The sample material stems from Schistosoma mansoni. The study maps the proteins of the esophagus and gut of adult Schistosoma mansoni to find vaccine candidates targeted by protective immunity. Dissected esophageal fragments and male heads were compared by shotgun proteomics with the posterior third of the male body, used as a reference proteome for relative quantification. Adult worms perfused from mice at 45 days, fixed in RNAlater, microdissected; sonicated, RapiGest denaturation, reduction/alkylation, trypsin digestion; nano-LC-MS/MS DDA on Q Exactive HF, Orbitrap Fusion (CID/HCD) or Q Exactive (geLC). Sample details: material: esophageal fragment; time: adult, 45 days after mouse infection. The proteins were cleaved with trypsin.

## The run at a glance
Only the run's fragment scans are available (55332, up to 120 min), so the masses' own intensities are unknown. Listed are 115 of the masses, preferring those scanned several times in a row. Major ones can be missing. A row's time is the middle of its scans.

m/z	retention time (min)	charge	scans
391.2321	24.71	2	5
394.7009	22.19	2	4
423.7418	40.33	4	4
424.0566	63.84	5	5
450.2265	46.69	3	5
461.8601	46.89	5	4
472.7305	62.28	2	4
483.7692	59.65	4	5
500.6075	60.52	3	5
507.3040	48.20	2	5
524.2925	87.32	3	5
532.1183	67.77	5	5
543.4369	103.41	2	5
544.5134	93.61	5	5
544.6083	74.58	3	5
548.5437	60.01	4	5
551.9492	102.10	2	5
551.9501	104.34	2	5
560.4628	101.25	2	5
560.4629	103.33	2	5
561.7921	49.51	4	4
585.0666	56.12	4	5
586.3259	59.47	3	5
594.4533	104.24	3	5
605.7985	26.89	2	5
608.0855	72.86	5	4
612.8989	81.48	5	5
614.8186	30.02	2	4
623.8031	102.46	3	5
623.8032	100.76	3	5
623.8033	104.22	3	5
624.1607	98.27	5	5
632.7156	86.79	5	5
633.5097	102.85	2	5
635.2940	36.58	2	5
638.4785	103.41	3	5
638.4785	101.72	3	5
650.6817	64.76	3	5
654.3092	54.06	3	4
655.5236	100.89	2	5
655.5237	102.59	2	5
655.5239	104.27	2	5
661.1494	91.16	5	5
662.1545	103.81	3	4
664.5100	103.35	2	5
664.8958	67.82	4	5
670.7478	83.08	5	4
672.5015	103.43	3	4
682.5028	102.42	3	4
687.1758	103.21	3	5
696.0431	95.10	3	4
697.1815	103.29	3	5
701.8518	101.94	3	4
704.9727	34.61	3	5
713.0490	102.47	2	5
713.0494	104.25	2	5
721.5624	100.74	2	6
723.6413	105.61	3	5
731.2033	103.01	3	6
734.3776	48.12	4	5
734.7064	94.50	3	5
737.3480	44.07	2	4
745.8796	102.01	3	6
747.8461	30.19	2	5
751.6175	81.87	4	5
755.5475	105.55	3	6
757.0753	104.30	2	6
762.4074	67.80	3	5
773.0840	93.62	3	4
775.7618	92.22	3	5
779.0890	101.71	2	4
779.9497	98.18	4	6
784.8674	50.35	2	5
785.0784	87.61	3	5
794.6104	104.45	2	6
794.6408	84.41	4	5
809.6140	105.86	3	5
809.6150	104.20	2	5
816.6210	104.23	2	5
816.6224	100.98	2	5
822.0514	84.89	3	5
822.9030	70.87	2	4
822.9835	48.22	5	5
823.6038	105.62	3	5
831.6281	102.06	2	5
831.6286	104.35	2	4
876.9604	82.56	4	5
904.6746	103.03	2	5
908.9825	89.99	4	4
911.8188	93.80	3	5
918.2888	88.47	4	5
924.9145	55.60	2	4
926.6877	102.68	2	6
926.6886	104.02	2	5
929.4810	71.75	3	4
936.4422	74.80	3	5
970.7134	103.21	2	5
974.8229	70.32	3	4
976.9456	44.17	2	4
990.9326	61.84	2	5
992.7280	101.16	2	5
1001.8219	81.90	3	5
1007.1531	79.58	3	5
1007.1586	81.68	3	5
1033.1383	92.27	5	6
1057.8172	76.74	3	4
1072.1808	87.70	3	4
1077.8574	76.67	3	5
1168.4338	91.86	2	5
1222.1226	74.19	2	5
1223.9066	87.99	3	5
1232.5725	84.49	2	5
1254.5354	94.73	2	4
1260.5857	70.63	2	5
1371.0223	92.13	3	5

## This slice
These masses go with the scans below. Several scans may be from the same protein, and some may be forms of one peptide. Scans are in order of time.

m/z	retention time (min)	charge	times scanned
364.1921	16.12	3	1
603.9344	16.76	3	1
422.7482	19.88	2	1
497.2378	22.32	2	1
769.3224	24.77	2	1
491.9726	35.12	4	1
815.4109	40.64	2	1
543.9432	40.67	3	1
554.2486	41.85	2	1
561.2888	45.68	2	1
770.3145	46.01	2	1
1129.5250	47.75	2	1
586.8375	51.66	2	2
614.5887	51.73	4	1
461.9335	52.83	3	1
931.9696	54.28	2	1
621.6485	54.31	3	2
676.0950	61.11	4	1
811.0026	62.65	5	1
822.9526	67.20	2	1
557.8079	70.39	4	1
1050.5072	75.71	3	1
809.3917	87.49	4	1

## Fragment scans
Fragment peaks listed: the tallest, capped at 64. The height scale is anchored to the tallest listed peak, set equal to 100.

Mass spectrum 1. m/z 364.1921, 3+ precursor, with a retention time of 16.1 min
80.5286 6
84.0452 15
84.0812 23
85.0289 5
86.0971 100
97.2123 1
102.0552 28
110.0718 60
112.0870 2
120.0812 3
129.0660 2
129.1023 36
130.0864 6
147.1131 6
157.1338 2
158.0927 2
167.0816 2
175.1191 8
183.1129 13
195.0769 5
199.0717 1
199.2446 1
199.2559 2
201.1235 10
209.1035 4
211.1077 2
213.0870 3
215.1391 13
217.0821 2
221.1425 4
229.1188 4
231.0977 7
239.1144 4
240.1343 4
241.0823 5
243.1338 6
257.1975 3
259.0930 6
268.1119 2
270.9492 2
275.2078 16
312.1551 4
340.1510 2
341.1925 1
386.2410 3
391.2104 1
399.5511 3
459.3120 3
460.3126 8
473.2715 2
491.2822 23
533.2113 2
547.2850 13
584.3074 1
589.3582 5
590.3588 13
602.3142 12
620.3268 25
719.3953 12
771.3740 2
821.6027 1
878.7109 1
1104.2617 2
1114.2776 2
Assignment: LEEVESEKK
Confidence: 99%
Peak identities:
m/z 84.0452: Imm-E-H2O
m/z 84.0812: Imm-K-NH3
m/z 86.0971: Imm-L/I
m/z 102.0552: Imm-E
m/z 129.1023: y1-H2O
m/z 130.0864: y1-NH3
m/z 147.1131: y1
m/z 215.1391: a2
m/z 243.1338: b2
m/z 257.1975: y2-H2O
m/z 275.2078: y2
m/z 386.2410: y3-H2O
m/z 473.2715: y4-H2O
m/z 491.2822: y4
m/z 602.3142: y5-H2O
m/z 620.3268: y5
m/z 719.3953: y6

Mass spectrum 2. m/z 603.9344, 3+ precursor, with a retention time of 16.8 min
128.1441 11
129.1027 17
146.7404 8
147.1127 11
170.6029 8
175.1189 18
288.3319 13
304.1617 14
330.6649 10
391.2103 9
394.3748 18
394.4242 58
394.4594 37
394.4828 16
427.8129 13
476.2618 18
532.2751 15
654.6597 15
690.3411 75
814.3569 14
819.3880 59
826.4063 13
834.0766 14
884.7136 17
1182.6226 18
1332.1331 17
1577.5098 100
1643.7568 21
Assignment: QKNQC[+57.0215]M[+15.9949]GQESAVEER
Confidence: 90%
Peak identities:
m/z 175.1189: y1
m/z 304.1617: y2
m/z 532.2751: y4
m/z 690.3411: y6
m/z 819.3880: y7

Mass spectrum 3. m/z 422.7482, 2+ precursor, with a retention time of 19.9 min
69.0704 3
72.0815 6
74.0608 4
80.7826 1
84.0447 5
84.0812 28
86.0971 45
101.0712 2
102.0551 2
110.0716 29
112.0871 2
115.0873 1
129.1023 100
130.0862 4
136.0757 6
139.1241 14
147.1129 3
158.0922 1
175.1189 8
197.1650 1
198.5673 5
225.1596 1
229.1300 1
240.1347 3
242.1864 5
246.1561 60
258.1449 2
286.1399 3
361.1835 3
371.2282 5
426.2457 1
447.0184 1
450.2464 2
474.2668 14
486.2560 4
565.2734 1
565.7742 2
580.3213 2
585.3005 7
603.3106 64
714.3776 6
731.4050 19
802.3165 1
Assignment: IKELDAR
Confidence: 95%
Peak identities:
m/z 84.0447: Imm-E-H2O
m/z 84.0812: Imm-K-NH3
m/z 86.0971: Imm-L/I
m/z 102.0551: Imm-E
m/z 112.0871: Imm-R-NH3
m/z 158.0922: y1-NH3
m/z 175.1189: y1
m/z 225.1596: b2-NH3
m/z 229.1300: y2-NH3
m/z 240.1347: internal-KE-H2O
m/z 242.1864: b2
m/z 246.1561: y2
m/z 258.1449: internal-KE
m/z 361.1835: y3
m/z 371.2282: b3
m/z 474.2668: y4
m/z 486.2560: internal-KELD
m/z 585.3005: y5-H2O
m/z 603.3106: y5
m/z 714.3776: y6-NH3
m/z 731.4050: y6

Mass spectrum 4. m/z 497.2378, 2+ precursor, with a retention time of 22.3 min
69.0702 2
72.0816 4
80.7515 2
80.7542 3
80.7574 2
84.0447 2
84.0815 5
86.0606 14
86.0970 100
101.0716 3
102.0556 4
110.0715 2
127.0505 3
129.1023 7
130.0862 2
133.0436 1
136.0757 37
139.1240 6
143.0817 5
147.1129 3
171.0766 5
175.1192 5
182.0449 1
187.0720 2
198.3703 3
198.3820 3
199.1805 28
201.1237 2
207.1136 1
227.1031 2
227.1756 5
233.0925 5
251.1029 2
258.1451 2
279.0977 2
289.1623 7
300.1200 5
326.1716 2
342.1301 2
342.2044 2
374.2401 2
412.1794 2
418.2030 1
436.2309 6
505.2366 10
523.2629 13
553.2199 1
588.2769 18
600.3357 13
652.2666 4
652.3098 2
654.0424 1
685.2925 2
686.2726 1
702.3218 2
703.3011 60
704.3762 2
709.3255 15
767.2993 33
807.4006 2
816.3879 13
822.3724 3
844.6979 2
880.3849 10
Assignment: ILDM[+15.9949]SENR
Confidence: 99%
Peak identities:
m/z 84.0447: Imm-E-H2O
m/z 86.0970: Imm-L/I
m/z 102.0556: Imm-E
m/z 175.1192: y1
m/z 199.1805: a2
m/z 227.1756: b2
m/z 289.1623: y2
m/z 342.2044: b3
m/z 418.2030: y3
m/z 505.2366: y4
m/z 588.2769: y5-CH4SO
m/z 652.2666: y5
m/z 703.3011: y6-CH4SO
m/z 767.2993: y6
m/z 816.3879: y7-CH4SO
m/z 880.3849: y7

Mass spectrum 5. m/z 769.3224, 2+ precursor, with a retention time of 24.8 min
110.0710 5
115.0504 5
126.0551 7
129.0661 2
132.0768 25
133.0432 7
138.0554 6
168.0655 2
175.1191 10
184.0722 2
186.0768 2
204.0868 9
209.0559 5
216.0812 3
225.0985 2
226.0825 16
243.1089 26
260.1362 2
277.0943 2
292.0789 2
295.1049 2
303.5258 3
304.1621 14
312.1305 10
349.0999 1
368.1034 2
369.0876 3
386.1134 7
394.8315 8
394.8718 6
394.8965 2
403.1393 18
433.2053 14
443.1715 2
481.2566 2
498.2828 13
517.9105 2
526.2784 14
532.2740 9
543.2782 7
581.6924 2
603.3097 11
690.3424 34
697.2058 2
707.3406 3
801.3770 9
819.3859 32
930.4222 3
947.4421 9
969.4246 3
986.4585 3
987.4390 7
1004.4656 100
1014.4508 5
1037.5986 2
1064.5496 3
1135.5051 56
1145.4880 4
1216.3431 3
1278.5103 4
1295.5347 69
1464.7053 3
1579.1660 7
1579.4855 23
Relative to scan 2, this peptide measures about 272.15 Da lighter. The peaks in common include that scan's y1, y2, y4, y6 and y7.
Assignment: NQC[+57.0215]MGQESAVEER
Confidence: 99%
Peak identities:
m/z 133.0432: Imm-C(cam)
m/z 175.1191: y1
m/z 225.0985: b2-H2O
m/z 226.0825: b2-NH3
m/z 243.1089: b2
m/z 292.0789: internal-C[+57.0215]M
m/z 304.1621: y2
m/z 349.0999: internal-C[+57.0215]MG
m/z 386.1134: b3-NH3
m/z 403.1393: b3
m/z 433.2053: y3
m/z 532.2740: y4
m/z 603.3097: y5
m/z 690.3424: y6
m/z 801.3770: y7-H2O
m/z 819.3859: y7
m/z 930.4222: y8-NH3
m/z 947.4421: y8
m/z 986.4585: y9-H2O
m/z 987.4390: y9-NH3
m/z 1004.4656: y9
m/z 1135.5051: y10
m/z 1278.5103: y11-NH3
m/z 1295.5347: y11

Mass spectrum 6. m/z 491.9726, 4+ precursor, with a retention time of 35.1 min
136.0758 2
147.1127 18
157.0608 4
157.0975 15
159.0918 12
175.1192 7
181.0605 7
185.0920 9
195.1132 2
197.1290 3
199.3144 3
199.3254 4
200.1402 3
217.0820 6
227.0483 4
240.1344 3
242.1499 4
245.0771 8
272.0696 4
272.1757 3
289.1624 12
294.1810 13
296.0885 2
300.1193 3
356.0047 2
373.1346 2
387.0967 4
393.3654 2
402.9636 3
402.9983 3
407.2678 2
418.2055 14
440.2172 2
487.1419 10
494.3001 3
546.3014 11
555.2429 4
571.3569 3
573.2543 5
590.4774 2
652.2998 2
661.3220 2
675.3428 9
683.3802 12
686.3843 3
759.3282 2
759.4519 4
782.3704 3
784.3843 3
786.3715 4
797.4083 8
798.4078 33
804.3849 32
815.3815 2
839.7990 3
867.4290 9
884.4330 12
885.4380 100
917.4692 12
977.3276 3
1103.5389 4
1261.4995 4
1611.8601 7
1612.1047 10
Assignment: EC[+57.0215]DEAKEWIEEKENR
Confidence: 99%
Peak identities:
m/z 159.0918: Imm-W
m/z 175.1192: y1
m/z 272.0696: b2-H2O
m/z 289.1624: y2
m/z 387.0967: b3-H2O
m/z 418.2055: y3
m/z 546.3014: y4
m/z 675.3428: y5
m/z 786.3715: y6-H2O
m/z 804.3849: y6
m/z 917.4692: y7
Further peaks fit a co-eluting peptide: PSDTSSLFK [z=2] - y1 147.1127, b2 185.0920, y2 294.1810, b3 300.1193, y3 407.2678, y4 494.3001, y7 797.4083, y8 884.4330

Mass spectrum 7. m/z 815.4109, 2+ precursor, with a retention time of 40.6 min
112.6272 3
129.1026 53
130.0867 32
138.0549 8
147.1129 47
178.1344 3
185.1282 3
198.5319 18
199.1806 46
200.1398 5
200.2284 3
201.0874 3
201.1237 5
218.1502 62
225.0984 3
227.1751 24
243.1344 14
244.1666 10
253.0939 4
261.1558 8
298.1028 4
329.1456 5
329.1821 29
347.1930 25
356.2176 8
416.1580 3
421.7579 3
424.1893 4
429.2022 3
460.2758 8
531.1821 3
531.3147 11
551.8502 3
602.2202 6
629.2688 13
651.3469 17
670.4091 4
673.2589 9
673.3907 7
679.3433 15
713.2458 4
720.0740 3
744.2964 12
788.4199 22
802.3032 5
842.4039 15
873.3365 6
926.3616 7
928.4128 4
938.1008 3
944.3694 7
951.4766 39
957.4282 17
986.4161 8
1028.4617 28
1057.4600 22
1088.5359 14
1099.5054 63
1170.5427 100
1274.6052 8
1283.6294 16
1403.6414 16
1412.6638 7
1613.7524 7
Assignment: LLEADHYDAAAIEAK
Confidence: 99%
Peak identities:
m/z 129.1026: y1-H2O
m/z 130.0867: y1-NH3
m/z 147.1129: y1
m/z 185.1282: internal-AI
m/z 199.1806: a2
m/z 200.1398: y2-H2O
m/z 201.0874: internal-EA
m/z 201.1237: y2-NH3
m/z 218.1502: y2
m/z 225.0984: internal-DH-CO
m/z 227.1751: b2
m/z 243.1344: internal-LE
m/z 253.0939: internal-DH
m/z 329.1456: internal-DAAA
m/z 329.1821: y3-H2O
m/z 347.1930: y3
m/z 356.2176: b3
m/z 416.1580: internal-DHY
m/z 460.2758: y4
m/z 531.1821: internal-DHYD
m/z 531.3147: y5
m/z 651.3469: a6
m/z 673.3907: y7
m/z 679.3433: b6
m/z 788.4199: y8
m/z 842.4039: b7
m/z 951.4766: y9
m/z 957.4282: b8
m/z 1028.4617: b9
m/z 1088.5359: y10
m/z 1099.5054: b10
m/z 1170.5427: b11
m/z 1274.6052: y12
m/z 1283.6294: b12
m/z 1403.6414: y13
m/z 1412.6638: b13

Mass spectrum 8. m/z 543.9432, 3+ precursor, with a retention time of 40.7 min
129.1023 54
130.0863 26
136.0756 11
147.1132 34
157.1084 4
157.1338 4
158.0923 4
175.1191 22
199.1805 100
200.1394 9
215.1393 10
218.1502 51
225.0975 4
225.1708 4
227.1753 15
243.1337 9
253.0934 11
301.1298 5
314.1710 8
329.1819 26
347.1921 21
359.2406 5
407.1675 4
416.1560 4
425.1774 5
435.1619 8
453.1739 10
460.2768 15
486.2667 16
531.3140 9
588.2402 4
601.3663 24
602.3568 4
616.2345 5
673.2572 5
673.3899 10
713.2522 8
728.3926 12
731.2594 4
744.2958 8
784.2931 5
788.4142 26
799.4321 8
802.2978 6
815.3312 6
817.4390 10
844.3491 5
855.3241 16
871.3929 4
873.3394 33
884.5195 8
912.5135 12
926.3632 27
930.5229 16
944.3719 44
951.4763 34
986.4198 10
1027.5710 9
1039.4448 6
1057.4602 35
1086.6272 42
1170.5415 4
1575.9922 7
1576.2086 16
The same neutral mass as scan 7, in a different charge state and at about the same time. Recurring here: that scan's y1, y2, y3, y4, y5, y7, y8 and y9.
Assignment: LLEADHYDAAAIEAK
Confidence: 99%
Peak identities:
m/z 129.1023: y1-H2O
m/z 130.0863: y1-NH3
m/z 136.0756: Imm-Y
m/z 147.1132: y1
m/z 199.1805: a2
m/z 200.1394: y2-H2O
m/z 218.1502: y2
m/z 227.1753: b2
m/z 314.1710: internal-LEA
m/z 329.1819: y3-H2O
m/z 347.1921: y3
m/z 416.1560: internal-DHY
m/z 453.1739: internal-EADH
m/z 460.2768: y4
m/z 531.3140: y5
m/z 602.3568: y6
m/z 673.3899: y7
m/z 788.4142: y8
m/z 951.4763: y9
m/z 1170.5415: b11
Further peaks fit a co-eluting peptide: RLTDLEALR [z=2] - y1 175.1191, y3 359.2406, b4 486.2667, y5 601.3663, b6 728.3926, b7 799.4321, y7 817.4390, b8 912.5135, y8 930.5229

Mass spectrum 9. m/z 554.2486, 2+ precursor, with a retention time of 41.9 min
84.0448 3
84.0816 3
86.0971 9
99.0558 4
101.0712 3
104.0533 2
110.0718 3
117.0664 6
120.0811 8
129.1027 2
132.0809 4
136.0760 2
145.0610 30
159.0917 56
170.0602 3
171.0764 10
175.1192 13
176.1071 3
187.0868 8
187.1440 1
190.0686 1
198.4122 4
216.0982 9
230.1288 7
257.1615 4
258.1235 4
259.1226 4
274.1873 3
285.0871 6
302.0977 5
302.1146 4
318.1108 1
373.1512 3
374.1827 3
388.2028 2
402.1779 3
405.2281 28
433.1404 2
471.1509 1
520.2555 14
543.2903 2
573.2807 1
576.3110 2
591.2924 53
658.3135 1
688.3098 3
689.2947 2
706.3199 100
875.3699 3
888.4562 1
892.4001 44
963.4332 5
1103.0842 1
Assignment: SGAWDADMVR
Confidence: 99%
Peak identities:
m/z 104.0533: Imm-M
m/z 117.0664: a2
m/z 145.0610: b2
m/z 159.0917: Imm-W
m/z 175.1192: y1
m/z 216.0982: b3
m/z 230.1288: internal-AW-CO
m/z 257.1615: y2-NH3
m/z 258.1235: internal-AW
m/z 274.1873: y2
m/z 302.0977: internal-DAD
m/z 302.1146: internal-WD
m/z 318.1108: internal-ADM
m/z 373.1512: internal-AWD
m/z 374.1827: a4
m/z 388.2028: y3-NH3
m/z 402.1779: b4
m/z 405.2281: y3
m/z 433.1404: internal-DADM
m/z 520.2555: y4
m/z 573.2807: y5-H2O
m/z 591.2924: y5
m/z 688.3098: y6-H2O
m/z 689.2947: y6-NH3
m/z 706.3199: y6
m/z 875.3699: y7-NH3
m/z 892.4001: y7
m/z 963.4332: y8

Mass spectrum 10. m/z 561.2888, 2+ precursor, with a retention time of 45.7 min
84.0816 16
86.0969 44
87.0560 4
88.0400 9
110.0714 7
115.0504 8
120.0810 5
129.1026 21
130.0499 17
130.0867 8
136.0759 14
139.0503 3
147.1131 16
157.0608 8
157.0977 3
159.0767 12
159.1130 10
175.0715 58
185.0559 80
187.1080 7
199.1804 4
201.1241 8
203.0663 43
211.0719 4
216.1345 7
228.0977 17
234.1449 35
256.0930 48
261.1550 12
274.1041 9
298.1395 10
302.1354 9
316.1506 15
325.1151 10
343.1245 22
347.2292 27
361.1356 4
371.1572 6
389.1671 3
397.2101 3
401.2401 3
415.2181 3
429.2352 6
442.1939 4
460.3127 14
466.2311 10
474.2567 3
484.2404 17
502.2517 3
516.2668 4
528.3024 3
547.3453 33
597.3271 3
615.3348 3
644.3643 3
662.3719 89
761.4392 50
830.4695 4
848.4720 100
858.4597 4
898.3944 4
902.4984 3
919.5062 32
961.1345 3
Assignment: DSASVDSLLSK
Confidence: 99%
Peak identities:
m/z 84.0816: Imm-K-NH3
m/z 86.0969: Imm-L/I
m/z 88.0400: a1
m/z 129.1026: y1-H2O
m/z 130.0867: y1-NH3
m/z 147.1131: y1
m/z 159.0767: internal-SA
m/z 159.1130: internal-SV-CO
m/z 175.0715: a2
m/z 185.0559: b2-H2O
m/z 187.1080: internal-SV
m/z 201.1241: internal-SL
m/z 203.0663: b2
m/z 216.1345: y2-H2O
m/z 234.1449: y2
m/z 256.0930: b3-H2O
m/z 274.1041: b3
m/z 298.1395: internal-DSL-H2O
m/z 302.1354: internal-SVD
m/z 316.1506: internal-DSL
m/z 343.1245: b4-H2O
m/z 347.2292: y3
m/z 361.1356: b4
m/z 389.1671: internal-SVDS
m/z 401.2401: internal-SLLS
m/z 415.2181: internal-VDSL
m/z 429.2352: internal-DSLL
m/z 442.1939: b5-H2O
m/z 460.3127: y4
m/z 547.3453: y5
m/z 644.3643: y6-H2O
m/z 662.3719: y6
m/z 761.4392: y7
m/z 830.4695: y8-H2O
m/z 848.4720: y8
m/z 919.5062: y9

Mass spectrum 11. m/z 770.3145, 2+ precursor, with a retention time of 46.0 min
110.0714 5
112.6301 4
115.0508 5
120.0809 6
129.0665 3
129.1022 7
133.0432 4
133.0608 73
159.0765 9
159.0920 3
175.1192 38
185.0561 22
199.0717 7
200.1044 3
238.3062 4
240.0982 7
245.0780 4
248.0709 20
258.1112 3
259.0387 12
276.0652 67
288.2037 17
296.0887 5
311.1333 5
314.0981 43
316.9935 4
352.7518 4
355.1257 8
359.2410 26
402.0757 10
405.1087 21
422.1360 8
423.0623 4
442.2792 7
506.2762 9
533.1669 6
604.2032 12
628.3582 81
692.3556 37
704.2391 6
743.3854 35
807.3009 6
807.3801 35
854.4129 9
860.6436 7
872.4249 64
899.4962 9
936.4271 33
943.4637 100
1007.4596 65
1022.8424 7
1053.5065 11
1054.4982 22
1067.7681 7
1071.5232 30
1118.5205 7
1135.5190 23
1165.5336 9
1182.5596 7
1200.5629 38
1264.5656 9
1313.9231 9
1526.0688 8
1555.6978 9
Assignment: DC[+57.0215]EQAEDWM[+15.9949]AIR
Confidence: 99%
Peak identities:
m/z 133.0432: Imm-C(cam)
m/z 159.0920: Imm-W
m/z 175.1192: y1
m/z 248.0709: a2
m/z 276.0652: b2
m/z 288.2037: y2
m/z 359.2410: y3
m/z 405.1087: b3
m/z 442.2792: y4-CH4SO
m/z 506.2762: y4
m/z 533.1669: b4
m/z 604.2032: b5
m/z 628.3582: y5-CH4SO
m/z 692.3556: y5
m/z 743.3854: y6-CH4SO
m/z 807.3801: y6
m/z 872.4249: y7-CH4SO
m/z 936.4271: y7
m/z 943.4637: y8-CH4SO
m/z 1007.4596: y8
m/z 1071.5232: y9-CH4SO
m/z 1135.5190: y9
m/z 1200.5629: y10-CH4SO
m/z 1264.5656: y10

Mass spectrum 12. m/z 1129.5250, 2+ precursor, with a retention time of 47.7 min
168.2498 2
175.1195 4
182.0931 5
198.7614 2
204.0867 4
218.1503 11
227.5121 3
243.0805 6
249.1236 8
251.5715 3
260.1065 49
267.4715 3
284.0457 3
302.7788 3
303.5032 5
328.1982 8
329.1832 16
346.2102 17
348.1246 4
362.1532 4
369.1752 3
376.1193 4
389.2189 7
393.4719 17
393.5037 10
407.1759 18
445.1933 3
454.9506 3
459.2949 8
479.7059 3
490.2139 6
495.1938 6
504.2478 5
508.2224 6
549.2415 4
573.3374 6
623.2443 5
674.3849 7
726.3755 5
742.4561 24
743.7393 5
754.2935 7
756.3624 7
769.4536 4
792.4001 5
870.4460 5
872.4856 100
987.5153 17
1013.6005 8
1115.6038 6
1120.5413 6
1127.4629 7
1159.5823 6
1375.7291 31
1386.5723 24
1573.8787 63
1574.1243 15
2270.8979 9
Assignment: MQFTMDEPYKDPTTNIQAK
Confidence: 99%
Peak identities:
m/z 218.1503: y2
m/z 243.0805: b2-NH3
m/z 249.1236: internal-FT
m/z 260.1065: b2
m/z 328.1982: y3-H2O
m/z 329.1832: y3-NH3
m/z 346.2102: y3
m/z 348.1246: internal-TMD
m/z 376.1193: internal-MDE
m/z 389.2189: internal-PYK
m/z 407.1759: b3
m/z 459.2949: y4
m/z 490.2139: b4-H2O
m/z 495.1938: internal-FTMD
m/z 504.2478: internal-PYKD
m/z 508.2224: b4
m/z 573.3374: y5
m/z 674.3849: y6
m/z 754.2935: b6
m/z 872.4856: y8
m/z 987.5153: y9
m/z 1115.6038: y10
m/z 1375.7291: y12
m/z 1386.5723: b11

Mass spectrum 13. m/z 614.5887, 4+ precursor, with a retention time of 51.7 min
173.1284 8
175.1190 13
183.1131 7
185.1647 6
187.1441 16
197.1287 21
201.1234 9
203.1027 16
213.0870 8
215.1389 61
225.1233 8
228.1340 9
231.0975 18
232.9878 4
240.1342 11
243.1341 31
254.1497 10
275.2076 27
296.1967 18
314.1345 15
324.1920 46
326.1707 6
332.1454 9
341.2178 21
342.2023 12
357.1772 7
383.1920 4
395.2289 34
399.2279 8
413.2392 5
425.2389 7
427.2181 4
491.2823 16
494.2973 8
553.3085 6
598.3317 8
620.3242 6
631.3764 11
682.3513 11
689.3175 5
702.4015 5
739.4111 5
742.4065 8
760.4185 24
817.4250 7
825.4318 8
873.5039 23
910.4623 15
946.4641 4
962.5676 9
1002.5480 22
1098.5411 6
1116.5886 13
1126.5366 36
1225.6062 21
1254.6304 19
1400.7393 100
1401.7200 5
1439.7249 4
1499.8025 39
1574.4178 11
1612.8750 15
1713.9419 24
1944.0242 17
Relative to scan 1, the neutral mass is about 1364.77 Da heavier. Shared peaks include that scan's y2, y4 and y5.
Assignment: ELVAVTETIVPGRLEEVESEKK
Confidence: 99%
Peak identities:
m/z 173.1284: internal-VT-CO
m/z 183.1131: internal-VT-H2O
m/z 197.1287: internal-VP
m/z 201.1234: internal-VT
m/z 203.1027: internal-TE-CO
m/z 213.0870: internal-TE-H2O
m/z 215.1389: a2
m/z 225.1233: b2-H2O
m/z 231.0975: internal-TE
m/z 243.1341: b2
m/z 254.1497: internal-VPG
m/z 275.2076: y2
m/z 314.1345: internal-TET-H2O
m/z 324.1920: b3-H2O
m/z 332.1454: internal-TET
m/z 342.2023: b3
m/z 395.2289: b4-H2O
m/z 413.2392: b4
m/z 491.2823: y4
m/z 494.2973: b5-H2O
m/z 553.3085: internal-PGRLE
m/z 620.3242: y5
m/z 682.3513: internal-PGRLEE
m/z 825.4318: b8-H2O
m/z 1400.7393: y12
m/z 1499.8025: y13
m/z 1713.9419: y15
m/z 1944.0242: y17

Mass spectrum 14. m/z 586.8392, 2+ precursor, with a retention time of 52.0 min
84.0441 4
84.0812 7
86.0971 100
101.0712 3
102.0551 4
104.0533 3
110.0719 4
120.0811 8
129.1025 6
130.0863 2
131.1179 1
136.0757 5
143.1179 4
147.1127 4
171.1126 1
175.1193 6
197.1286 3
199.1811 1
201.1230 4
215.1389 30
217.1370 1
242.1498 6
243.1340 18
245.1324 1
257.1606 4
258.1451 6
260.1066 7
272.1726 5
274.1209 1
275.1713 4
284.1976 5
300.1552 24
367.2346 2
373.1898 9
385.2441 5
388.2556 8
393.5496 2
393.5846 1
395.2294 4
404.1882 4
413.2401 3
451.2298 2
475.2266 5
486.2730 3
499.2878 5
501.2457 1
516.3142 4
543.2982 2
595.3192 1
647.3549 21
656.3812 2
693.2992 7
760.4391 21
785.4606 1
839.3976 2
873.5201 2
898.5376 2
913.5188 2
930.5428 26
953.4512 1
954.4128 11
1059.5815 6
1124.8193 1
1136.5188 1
Assignment: IEGIIMQLQK
Confidence: 99%
Peak identities:
m/z 84.0441: Imm-E-H2O
m/z 84.0812: Imm-K-NH3
m/z 86.0971: Imm-L/I
m/z 101.0712: Imm-Q
m/z 102.0551: Imm-E
m/z 104.0533: Imm-M
m/z 129.1025: y1-H2O
m/z 130.0863: y1-NH3
m/z 143.1179: internal-GI-CO
m/z 147.1127: y1
m/z 171.1126: internal-GI
m/z 215.1389: a2
m/z 217.1370: internal-IM-CO
m/z 242.1498: internal-QL
m/z 243.1340: b2
m/z 245.1324: internal-IM
m/z 257.1606: y2-H2O
m/z 258.1451: y2-NH3
m/z 260.1066: internal-MQ
m/z 275.1713: y2
m/z 284.1976: internal-GII
m/z 300.1552: b3
m/z 373.1898: internal-IMQ
m/z 385.2441: a4
m/z 388.2556: y3
m/z 395.2294: b4-H2O
m/z 413.2401: b4
m/z 486.2730: internal-IIMQ
m/z 499.2878: y4-NH3
m/z 501.2457: internal-MQLQ
m/z 516.3142: y4
m/z 647.3549: y5
m/z 760.4391: y6
m/z 873.5201: y7
m/z 913.5188: y8-NH3
m/z 930.5428: y8
m/z 1059.5815: y9

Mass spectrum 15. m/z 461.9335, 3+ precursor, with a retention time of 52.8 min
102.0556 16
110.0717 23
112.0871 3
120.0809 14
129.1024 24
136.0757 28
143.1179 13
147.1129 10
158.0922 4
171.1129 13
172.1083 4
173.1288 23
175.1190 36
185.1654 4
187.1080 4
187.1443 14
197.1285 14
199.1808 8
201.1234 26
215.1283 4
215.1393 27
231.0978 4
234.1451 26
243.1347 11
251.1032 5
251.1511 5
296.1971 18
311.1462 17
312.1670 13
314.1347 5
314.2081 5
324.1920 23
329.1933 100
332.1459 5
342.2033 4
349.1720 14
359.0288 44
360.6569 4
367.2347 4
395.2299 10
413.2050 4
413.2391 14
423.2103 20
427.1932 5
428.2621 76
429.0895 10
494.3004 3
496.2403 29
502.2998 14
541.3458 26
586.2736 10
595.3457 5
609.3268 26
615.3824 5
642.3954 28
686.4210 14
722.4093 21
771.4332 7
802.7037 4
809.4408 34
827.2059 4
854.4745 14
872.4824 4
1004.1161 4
Compared with scan 13, this peptide measures about 1071.55 Da lighter. The peaks in common include scan 13's b2, b3 and b4. Shifted by that mass: scan 13's y12 to 329.1933 (y3 here), y13 to 428.2621 (y4 here), y15 to 642.3954 (y6 here), y17 to 872.4824 (y8 here).
Assignment: ELVAVTETIVPGR
Confidence: 99%
Peak identities:
m/z 102.0556: a1
m/z 112.0871: Imm-R-NH3
m/z 143.1179: internal-VA-CO
m/z 158.0922: y1-NH3
m/z 171.1129: internal-VA
m/z 175.1190: y1
m/z 197.1285: internal-VP
m/z 215.1393: a2
m/z 231.0978: internal-TE
m/z 243.1347: b2
m/z 312.1670: y3-NH3
m/z 314.1347: internal-TET-H2O
m/z 314.2081: a3
m/z 324.1920: b3-H2O
m/z 329.1933: y3
m/z 332.1459: internal-TET
m/z 342.2033: b3
m/z 367.2347: internal-IVPG
m/z 395.2299: b4-H2O
m/z 413.2391: b4
m/z 428.2621: y4
m/z 494.3004: b5-H2O
m/z 541.3458: y5
m/z 595.3457: b6-H2O
m/z 642.3954: y6
m/z 771.4332: y7
m/z 854.4745: y8-H2O
m/z 872.4824: y8
Further peaks fit a co-eluting peptide: LSLIFDSK [z=2] - y1 147.1129, b2 201.1234, y2 234.1451, y3 349.1720, y4 496.2403, y5 609.3268, y6 722.4093, y7 809.4408

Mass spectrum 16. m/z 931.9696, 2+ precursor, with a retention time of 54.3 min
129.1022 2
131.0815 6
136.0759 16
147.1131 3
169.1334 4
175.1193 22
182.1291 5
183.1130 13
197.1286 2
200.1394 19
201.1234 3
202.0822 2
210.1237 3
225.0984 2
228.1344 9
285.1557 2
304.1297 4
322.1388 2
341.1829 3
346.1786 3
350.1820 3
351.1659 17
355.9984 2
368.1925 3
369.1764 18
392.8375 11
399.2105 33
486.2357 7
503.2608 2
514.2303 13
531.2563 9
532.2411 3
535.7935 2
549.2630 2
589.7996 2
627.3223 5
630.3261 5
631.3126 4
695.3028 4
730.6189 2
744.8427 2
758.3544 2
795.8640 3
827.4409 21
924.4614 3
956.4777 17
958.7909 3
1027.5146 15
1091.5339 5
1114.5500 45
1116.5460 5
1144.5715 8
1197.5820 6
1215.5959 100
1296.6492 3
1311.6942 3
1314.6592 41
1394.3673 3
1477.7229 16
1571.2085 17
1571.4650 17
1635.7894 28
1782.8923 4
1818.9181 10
Assignment: QVGTYVTSAESLLDSHR
Confidence: 99%
Peak identities:
m/z 136.0759: Imm-Y
m/z 175.1193: y1
m/z 183.1130: internal-VT-H2O
m/z 200.1394: a2
m/z 201.1234: internal-VT
m/z 210.1237: b2-H2O
m/z 225.0984: internal-SH
m/z 228.1344: b2
m/z 285.1557: b3
m/z 304.1297: internal-GTY-H2O
m/z 322.1388: internal-GTY
m/z 368.1925: b4-H2O
m/z 369.1764: b4-NH3
m/z 399.2105: y3
m/z 514.2303: y4
m/z 531.2563: b5-H2O
m/z 532.2411: b5-NH3
m/z 549.2630: b5
m/z 627.3223: y5
m/z 630.3261: b6-H2O
m/z 631.3126: b6-NH3
m/z 827.4409: y7
m/z 956.4777: y8
m/z 1027.5146: y9
m/z 1114.5500: y10
m/z 1197.5820: y11-H2O
m/z 1215.5959: y11
m/z 1296.6492: y12-H2O
m/z 1314.6592: y12
m/z 1477.7229: y13
m/z 1635.7894: y15

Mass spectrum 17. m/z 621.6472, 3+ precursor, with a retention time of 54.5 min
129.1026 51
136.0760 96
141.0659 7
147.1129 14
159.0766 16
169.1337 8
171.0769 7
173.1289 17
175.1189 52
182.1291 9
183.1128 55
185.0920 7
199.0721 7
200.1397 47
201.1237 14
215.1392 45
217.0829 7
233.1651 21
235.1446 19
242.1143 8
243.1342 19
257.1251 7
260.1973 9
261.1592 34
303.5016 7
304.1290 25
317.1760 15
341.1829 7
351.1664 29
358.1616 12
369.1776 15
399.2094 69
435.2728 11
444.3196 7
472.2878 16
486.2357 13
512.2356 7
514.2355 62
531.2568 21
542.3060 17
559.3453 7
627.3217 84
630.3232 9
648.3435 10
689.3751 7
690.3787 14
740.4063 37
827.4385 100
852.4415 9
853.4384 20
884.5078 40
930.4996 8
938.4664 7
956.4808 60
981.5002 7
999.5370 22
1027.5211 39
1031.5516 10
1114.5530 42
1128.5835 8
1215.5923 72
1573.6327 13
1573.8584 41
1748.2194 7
The same neutral mass as scan 16, at another charge and at about the same time. The peaks in common include that scan's y3, y4, y5, y7, y8, y9, y10 and y11.
Assignment: QVGTYVTSAESLLDSHR
Confidence: 99%
Peak identities:
m/z 136.0760: Imm-Y
m/z 141.0659: internal-GT-H2O
m/z 159.0766: internal-GT
m/z 173.1289: internal-VT-CO
m/z 175.1189: y1
m/z 183.1128: internal-VT-H2O
m/z 199.0721: internal-ES-H2O
m/z 200.1397: a2
m/z 201.1237: internal-VT
m/z 217.0829: internal-ES
m/z 369.1776: b4-NH3
m/z 399.2094: y3
m/z 514.2355: y4
m/z 531.2568: b5-H2O
m/z 627.3217: y5
m/z 630.3232: b6-H2O
m/z 648.3435: b6
m/z 740.4063: y6
m/z 827.4385: y7
m/z 938.4664: y8-H2O
m/z 956.4808: y8
m/z 1027.5211: y9
m/z 1114.5530: y10
m/z 1215.5923: y11

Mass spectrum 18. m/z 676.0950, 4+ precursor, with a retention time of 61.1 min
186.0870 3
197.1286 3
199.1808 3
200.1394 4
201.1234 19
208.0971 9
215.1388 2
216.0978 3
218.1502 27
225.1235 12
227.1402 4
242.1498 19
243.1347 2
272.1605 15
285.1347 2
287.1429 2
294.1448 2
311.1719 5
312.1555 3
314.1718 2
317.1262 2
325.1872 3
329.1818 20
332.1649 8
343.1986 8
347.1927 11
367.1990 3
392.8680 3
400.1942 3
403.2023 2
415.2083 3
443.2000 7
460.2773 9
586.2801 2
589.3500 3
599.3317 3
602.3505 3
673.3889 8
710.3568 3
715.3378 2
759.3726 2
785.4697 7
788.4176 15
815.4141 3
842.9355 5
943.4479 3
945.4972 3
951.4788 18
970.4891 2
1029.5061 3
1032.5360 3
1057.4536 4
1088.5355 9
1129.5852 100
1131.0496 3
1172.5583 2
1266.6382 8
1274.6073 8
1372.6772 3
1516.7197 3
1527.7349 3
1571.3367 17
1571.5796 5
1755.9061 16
Against scan 8, the neutral mass is about 1071.54 Da heavier. The peaks in common include scan 8's y2, y3, y4, y6, y7, y8 and y9.
Assignment: IQSLMANADKLLEADHYDAAAIEAK
Confidence: 99%
Peak identities:
m/z 186.0870: internal-AN
m/z 200.1394: y2-H2O
m/z 201.1234: y2-NH3
m/z 215.1388: internal-LE-CO
m/z 216.0978: internal-QS
m/z 218.1502: y2
m/z 225.1235: b2-NH3
m/z 242.1498: b2
m/z 243.1347: internal-LE
m/z 311.1719: b3-H2O
m/z 312.1555: b3-NH3
m/z 314.1718: internal-LEA
m/z 317.1262: internal-MAN
m/z 329.1818: b3
m/z 332.1649: internal-SLM
m/z 347.1927: y3
m/z 403.2023: internal-SLMA
m/z 460.2773: y4
m/z 602.3505: y6
m/z 673.3889: y7
m/z 710.3568: y20+++
m/z 788.4176: y8
m/z 815.4141: y15++
m/z 951.4788: y9
m/z 1029.5061: y19++
m/z 1088.5355: y10
m/z 1274.6073: y12
m/z 1516.7197: y14
Further peaks fit a co-eluting peptide: SALAIASFHPSC[+57.0215]PVVAIMR [z=3] - b3 272.1605, b4 343.1986, y5 589.3500, y7 785.4697, y8 945.4972, y9 1032.5360, y10 1129.5852, y11 1266.6382, y16 1755.9061

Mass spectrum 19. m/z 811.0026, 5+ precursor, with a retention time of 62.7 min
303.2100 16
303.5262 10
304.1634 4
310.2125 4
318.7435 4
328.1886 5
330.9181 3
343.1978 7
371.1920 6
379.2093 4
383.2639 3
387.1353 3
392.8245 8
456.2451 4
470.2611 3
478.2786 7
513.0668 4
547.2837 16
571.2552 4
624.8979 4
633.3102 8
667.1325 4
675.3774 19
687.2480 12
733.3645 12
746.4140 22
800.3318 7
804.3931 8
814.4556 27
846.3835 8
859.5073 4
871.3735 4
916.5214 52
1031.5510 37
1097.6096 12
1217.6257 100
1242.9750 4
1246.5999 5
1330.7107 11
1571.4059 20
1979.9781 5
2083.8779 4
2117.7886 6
Assignment: AADLVQIHPQDAEAIC[+57.0215]THQEEINHLWDGLAATAEKR
Confidence: 90%
Peak identities:
m/z 303.2100: y2
m/z 328.1886: internal-DLV
m/z 343.1978: a4
m/z 371.1920: b4
m/z 379.2093: internal-QIH
m/z 456.2451: internal-DLVQ
m/z 470.2611: b5
m/z 478.2786: internal-VQIH
m/z 675.3774: y6
m/z 746.4140: y7
m/z 916.5214: y9
m/z 1031.5510: y10
m/z 1217.6257: y11
m/z 1330.7107: y12

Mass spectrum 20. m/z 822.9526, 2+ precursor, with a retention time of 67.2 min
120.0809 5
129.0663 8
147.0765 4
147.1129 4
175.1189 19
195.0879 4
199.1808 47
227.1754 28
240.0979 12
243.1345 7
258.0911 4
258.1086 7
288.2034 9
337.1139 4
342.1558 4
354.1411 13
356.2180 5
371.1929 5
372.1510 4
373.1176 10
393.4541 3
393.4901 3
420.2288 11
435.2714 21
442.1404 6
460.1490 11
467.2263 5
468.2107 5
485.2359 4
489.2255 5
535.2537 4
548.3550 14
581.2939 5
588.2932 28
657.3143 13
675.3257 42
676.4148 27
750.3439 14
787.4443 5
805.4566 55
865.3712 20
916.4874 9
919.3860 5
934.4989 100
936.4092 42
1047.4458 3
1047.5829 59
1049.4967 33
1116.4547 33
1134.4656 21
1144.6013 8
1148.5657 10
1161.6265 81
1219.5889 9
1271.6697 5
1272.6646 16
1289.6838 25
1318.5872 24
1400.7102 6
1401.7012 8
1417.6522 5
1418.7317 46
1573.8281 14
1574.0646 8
Assignment: LLEQNLEEQLFLR
Confidence: 99%
Peak identities:
m/z 120.0809: Imm-F
m/z 175.1189: y1
m/z 199.1808: a2
m/z 227.1754: b2
m/z 240.0979: internal-EQ-H2O
m/z 243.1345: internal-LE
m/z 258.1086: internal-EQ
m/z 288.2034: y2
m/z 354.1411: internal-EQN-H2O
m/z 356.2180: b3
m/z 371.1929: internal-LEQ
m/z 372.1510: internal-EQN
m/z 435.2714: y3
m/z 485.2359: internal-LEQN
m/z 548.3550: y4
m/z 581.2939: b5-NH3
m/z 676.4148: y5
m/z 787.4443: y6-H2O
m/z 805.4566: y6
m/z 916.4874: y7-H2O
m/z 934.4989: y7
m/z 1047.5829: y8
m/z 1144.6013: y9-NH3
m/z 1161.6265: y9
m/z 1271.6697: y10-H2O
m/z 1272.6646: y10-NH3
m/z 1289.6838: y10
m/z 1400.7102: y11-H2O
m/z 1401.7012: y11-NH3
m/z 1418.7317: y11
Further peaks fit a co-eluting peptide: HGFFVSPC[+57.0215]DSLAVIADNTDC[+57.0215]IK [z=3] - y1 147.1129, b2 195.0879, b3 342.1558, y3 420.2288, b4 489.2255, y4 535.2537, b5 588.2932, b6 675.3257, y6 750.3439, y7 865.3712, y8 936.4092, y9 1049.4967, b10 1134.4656, y10 1148.5657, b12 1318.5872, b13 1417.6522

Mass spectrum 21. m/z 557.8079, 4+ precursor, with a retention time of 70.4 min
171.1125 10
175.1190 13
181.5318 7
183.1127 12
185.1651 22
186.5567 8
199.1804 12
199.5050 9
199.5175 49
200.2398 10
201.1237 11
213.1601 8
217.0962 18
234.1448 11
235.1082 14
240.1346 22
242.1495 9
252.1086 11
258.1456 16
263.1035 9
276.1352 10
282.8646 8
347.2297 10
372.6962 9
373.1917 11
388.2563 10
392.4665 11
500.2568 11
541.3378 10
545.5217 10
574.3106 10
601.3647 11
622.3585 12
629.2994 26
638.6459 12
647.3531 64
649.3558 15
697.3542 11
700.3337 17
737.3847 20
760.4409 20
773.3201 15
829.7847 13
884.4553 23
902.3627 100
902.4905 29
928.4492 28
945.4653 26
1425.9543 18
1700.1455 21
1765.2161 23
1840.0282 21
Compared with scan 14, this peptide measures about 1055.54 Da heavier. Recurring here: that scan's y3, y5 and y6.
Assignment: RGGQTEAVEKIEGIIMQLQK
Confidence: 90%
Peak identities:
m/z 258.1456: y2-NH3
m/z 373.1917: internal-IMQ
m/z 388.2563: y3
m/z 500.2568: b5
m/z 629.2994: b6
m/z 647.3531: y5
m/z 700.3337: b7
m/z 760.4409: y6
m/z 928.4492: b9

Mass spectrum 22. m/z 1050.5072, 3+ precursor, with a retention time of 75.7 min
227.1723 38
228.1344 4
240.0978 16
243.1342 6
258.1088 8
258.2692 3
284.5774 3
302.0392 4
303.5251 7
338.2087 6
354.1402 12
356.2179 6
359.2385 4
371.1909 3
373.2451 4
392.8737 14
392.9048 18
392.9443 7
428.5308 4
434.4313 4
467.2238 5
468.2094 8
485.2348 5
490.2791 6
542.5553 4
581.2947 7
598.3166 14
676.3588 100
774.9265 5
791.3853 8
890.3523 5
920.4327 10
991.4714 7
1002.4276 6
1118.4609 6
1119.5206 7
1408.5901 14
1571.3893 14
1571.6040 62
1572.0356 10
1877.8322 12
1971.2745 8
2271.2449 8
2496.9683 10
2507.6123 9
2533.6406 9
Assignment: LLEQNLEEQLFLRDC[+57.0215]EQAEDWMAIR
Confidence: 90%
Peak identities:
m/z 227.1723: b2
m/z 228.1344: internal-NL
m/z 240.0978: internal-EQ-H2O
m/z 243.1342: internal-LE
m/z 258.1088: internal-EQ
m/z 338.2087: b3-H2O
m/z 356.2179: b3
m/z 359.2385: y3
m/z 371.1909: internal-LEQ
m/z 485.2348: internal-LEQN
m/z 490.2791: y4
m/z 581.2947: b5-NH3
m/z 598.3166: b5
m/z 676.3588: y5
m/z 791.3853: y6
m/z 920.4327: y7
m/z 991.4714: y8
m/z 1119.5206: y9
m/z 1408.5901: y11

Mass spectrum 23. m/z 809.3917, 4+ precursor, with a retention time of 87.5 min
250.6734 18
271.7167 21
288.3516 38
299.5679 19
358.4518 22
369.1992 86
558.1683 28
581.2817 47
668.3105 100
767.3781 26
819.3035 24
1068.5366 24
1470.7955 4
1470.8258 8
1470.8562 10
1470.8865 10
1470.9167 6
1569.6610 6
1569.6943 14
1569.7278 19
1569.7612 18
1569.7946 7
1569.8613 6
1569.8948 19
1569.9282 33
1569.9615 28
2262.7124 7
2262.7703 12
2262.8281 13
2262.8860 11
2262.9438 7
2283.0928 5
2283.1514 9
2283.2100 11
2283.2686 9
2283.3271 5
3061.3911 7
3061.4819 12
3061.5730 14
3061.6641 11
Assignment: QAAYNAGIKDIEFWLGEMETSLVSPDHGR
Confidence: 60%
Peak identities:
m/z 369.1992: y3
m/z 581.2817: y5
m/z 668.3105: y6
m/z 767.3781: y7
m/z 1068.5366: y10

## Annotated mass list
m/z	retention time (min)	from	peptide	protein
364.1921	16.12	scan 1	LEEVESEKK	Spectrin alpha chain (A0A5K4F8H0)
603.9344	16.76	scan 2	QKNQC[+57.0215]M[+15.9949]GQESAVEER	Spectrin alpha chain (A0A5K4F8H0)
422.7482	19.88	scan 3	IKELDAR	Spectrin alpha chain (A0A5K4F8H0)
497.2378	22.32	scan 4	ILDM[+15.9949]SENR	Spectrin alpha chain (A0A5K4F8H0)
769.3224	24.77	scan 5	NQC[+57.0215]MGQESAVEER	Spectrin alpha chain (A0A5K4F8H0)
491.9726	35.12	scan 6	EC[+57.0215]DEAKEWIEEKENR	Spectrin alpha chain (A0A5K4F8H0)
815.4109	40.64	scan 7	LLEADHYDAAAIEAK	Spectrin alpha chain (A0A5K4F8H0)
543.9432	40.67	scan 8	LLEADHYDAAAIEAK	Spectrin alpha chain (A0A5K4F8H0)
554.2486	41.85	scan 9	SGAWDADMVR	Spectrin alpha chain (A0A5K4F8H0)
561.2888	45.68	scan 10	DSASVDSLLSK	Spectrin alpha chain (A0A5K4F8H0)
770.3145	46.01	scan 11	DC[+57.0215]EQAEDWM[+15.9949]AIR	Spectrin alpha chain (A0A5K4F8H0)
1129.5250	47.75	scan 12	MQFTMDEPYKDPTTNIQAK	Spectrin alpha chain (A0A5K4F8H0)
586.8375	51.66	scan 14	IEGIIMQLQK	Spectrin alpha chain (A0A5K4F8H0)
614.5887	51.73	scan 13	ELVAVTETIVPGRLEEVESEKK	Spectrin alpha chain (A0A5K4F8H0)
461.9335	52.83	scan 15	ELVAVTETIVPGR	Spectrin alpha chain (A0A5K4F8H0)
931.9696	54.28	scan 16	QVGTYVTSAESLLDSHR	Spectrin alpha chain (A0A5K4F8H0)
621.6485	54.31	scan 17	QVGTYVTSAESLLDSHR	Spectrin alpha chain (A0A5K4F8H0)
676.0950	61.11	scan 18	IQSLMANADKLLEADHYDAAAIEAK	Spectrin alpha chain (A0A5K4F8H0)
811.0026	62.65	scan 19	AADLVQIHPQDAEAIC[+57.0215]THQEEINHLWDGLAATAEKR	Spectrin alpha chain (A0A5K4F8H0)
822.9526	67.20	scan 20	LLEQNLEEQLFLR	Spectrin alpha chain (A0A5K4F8H0)
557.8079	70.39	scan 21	RGGQTEAVEKIEGIIMQLQK	Spectrin alpha chain (A0A5K4F8H0)
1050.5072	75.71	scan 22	LLEQNLEEQLFLRDC[+57.0215]EQAEDWMAIR	Spectrin alpha chain (A0A5K4F8H0)
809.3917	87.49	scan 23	QAAYNAGIKDIEFWLGEMETSLVSPDHGR (uncertain)	Spectrin alpha chain (A0A5K4F8H0), if the peptide is right

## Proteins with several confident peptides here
- Scans 1, 2, 3, 4, 5, 6, 7, 8, 9, 10, 11, 12, 13, 14, 15, 16, 17, 18, 19, 20, 21 and 22: 20 peptides of Spectrin alpha chain (A0A5K4F8H0). These scans cover residues 1092-1113, 1141-1160, 1188-1202, 1243-1278, 1313-1329, 1387-1411, 1446-1470, 1516-1534, 1564-1578, 1635-1645, 1660-1666, 1673-1682 and 1695-1702 of its 2413 residues. Scan 23 may belong here too.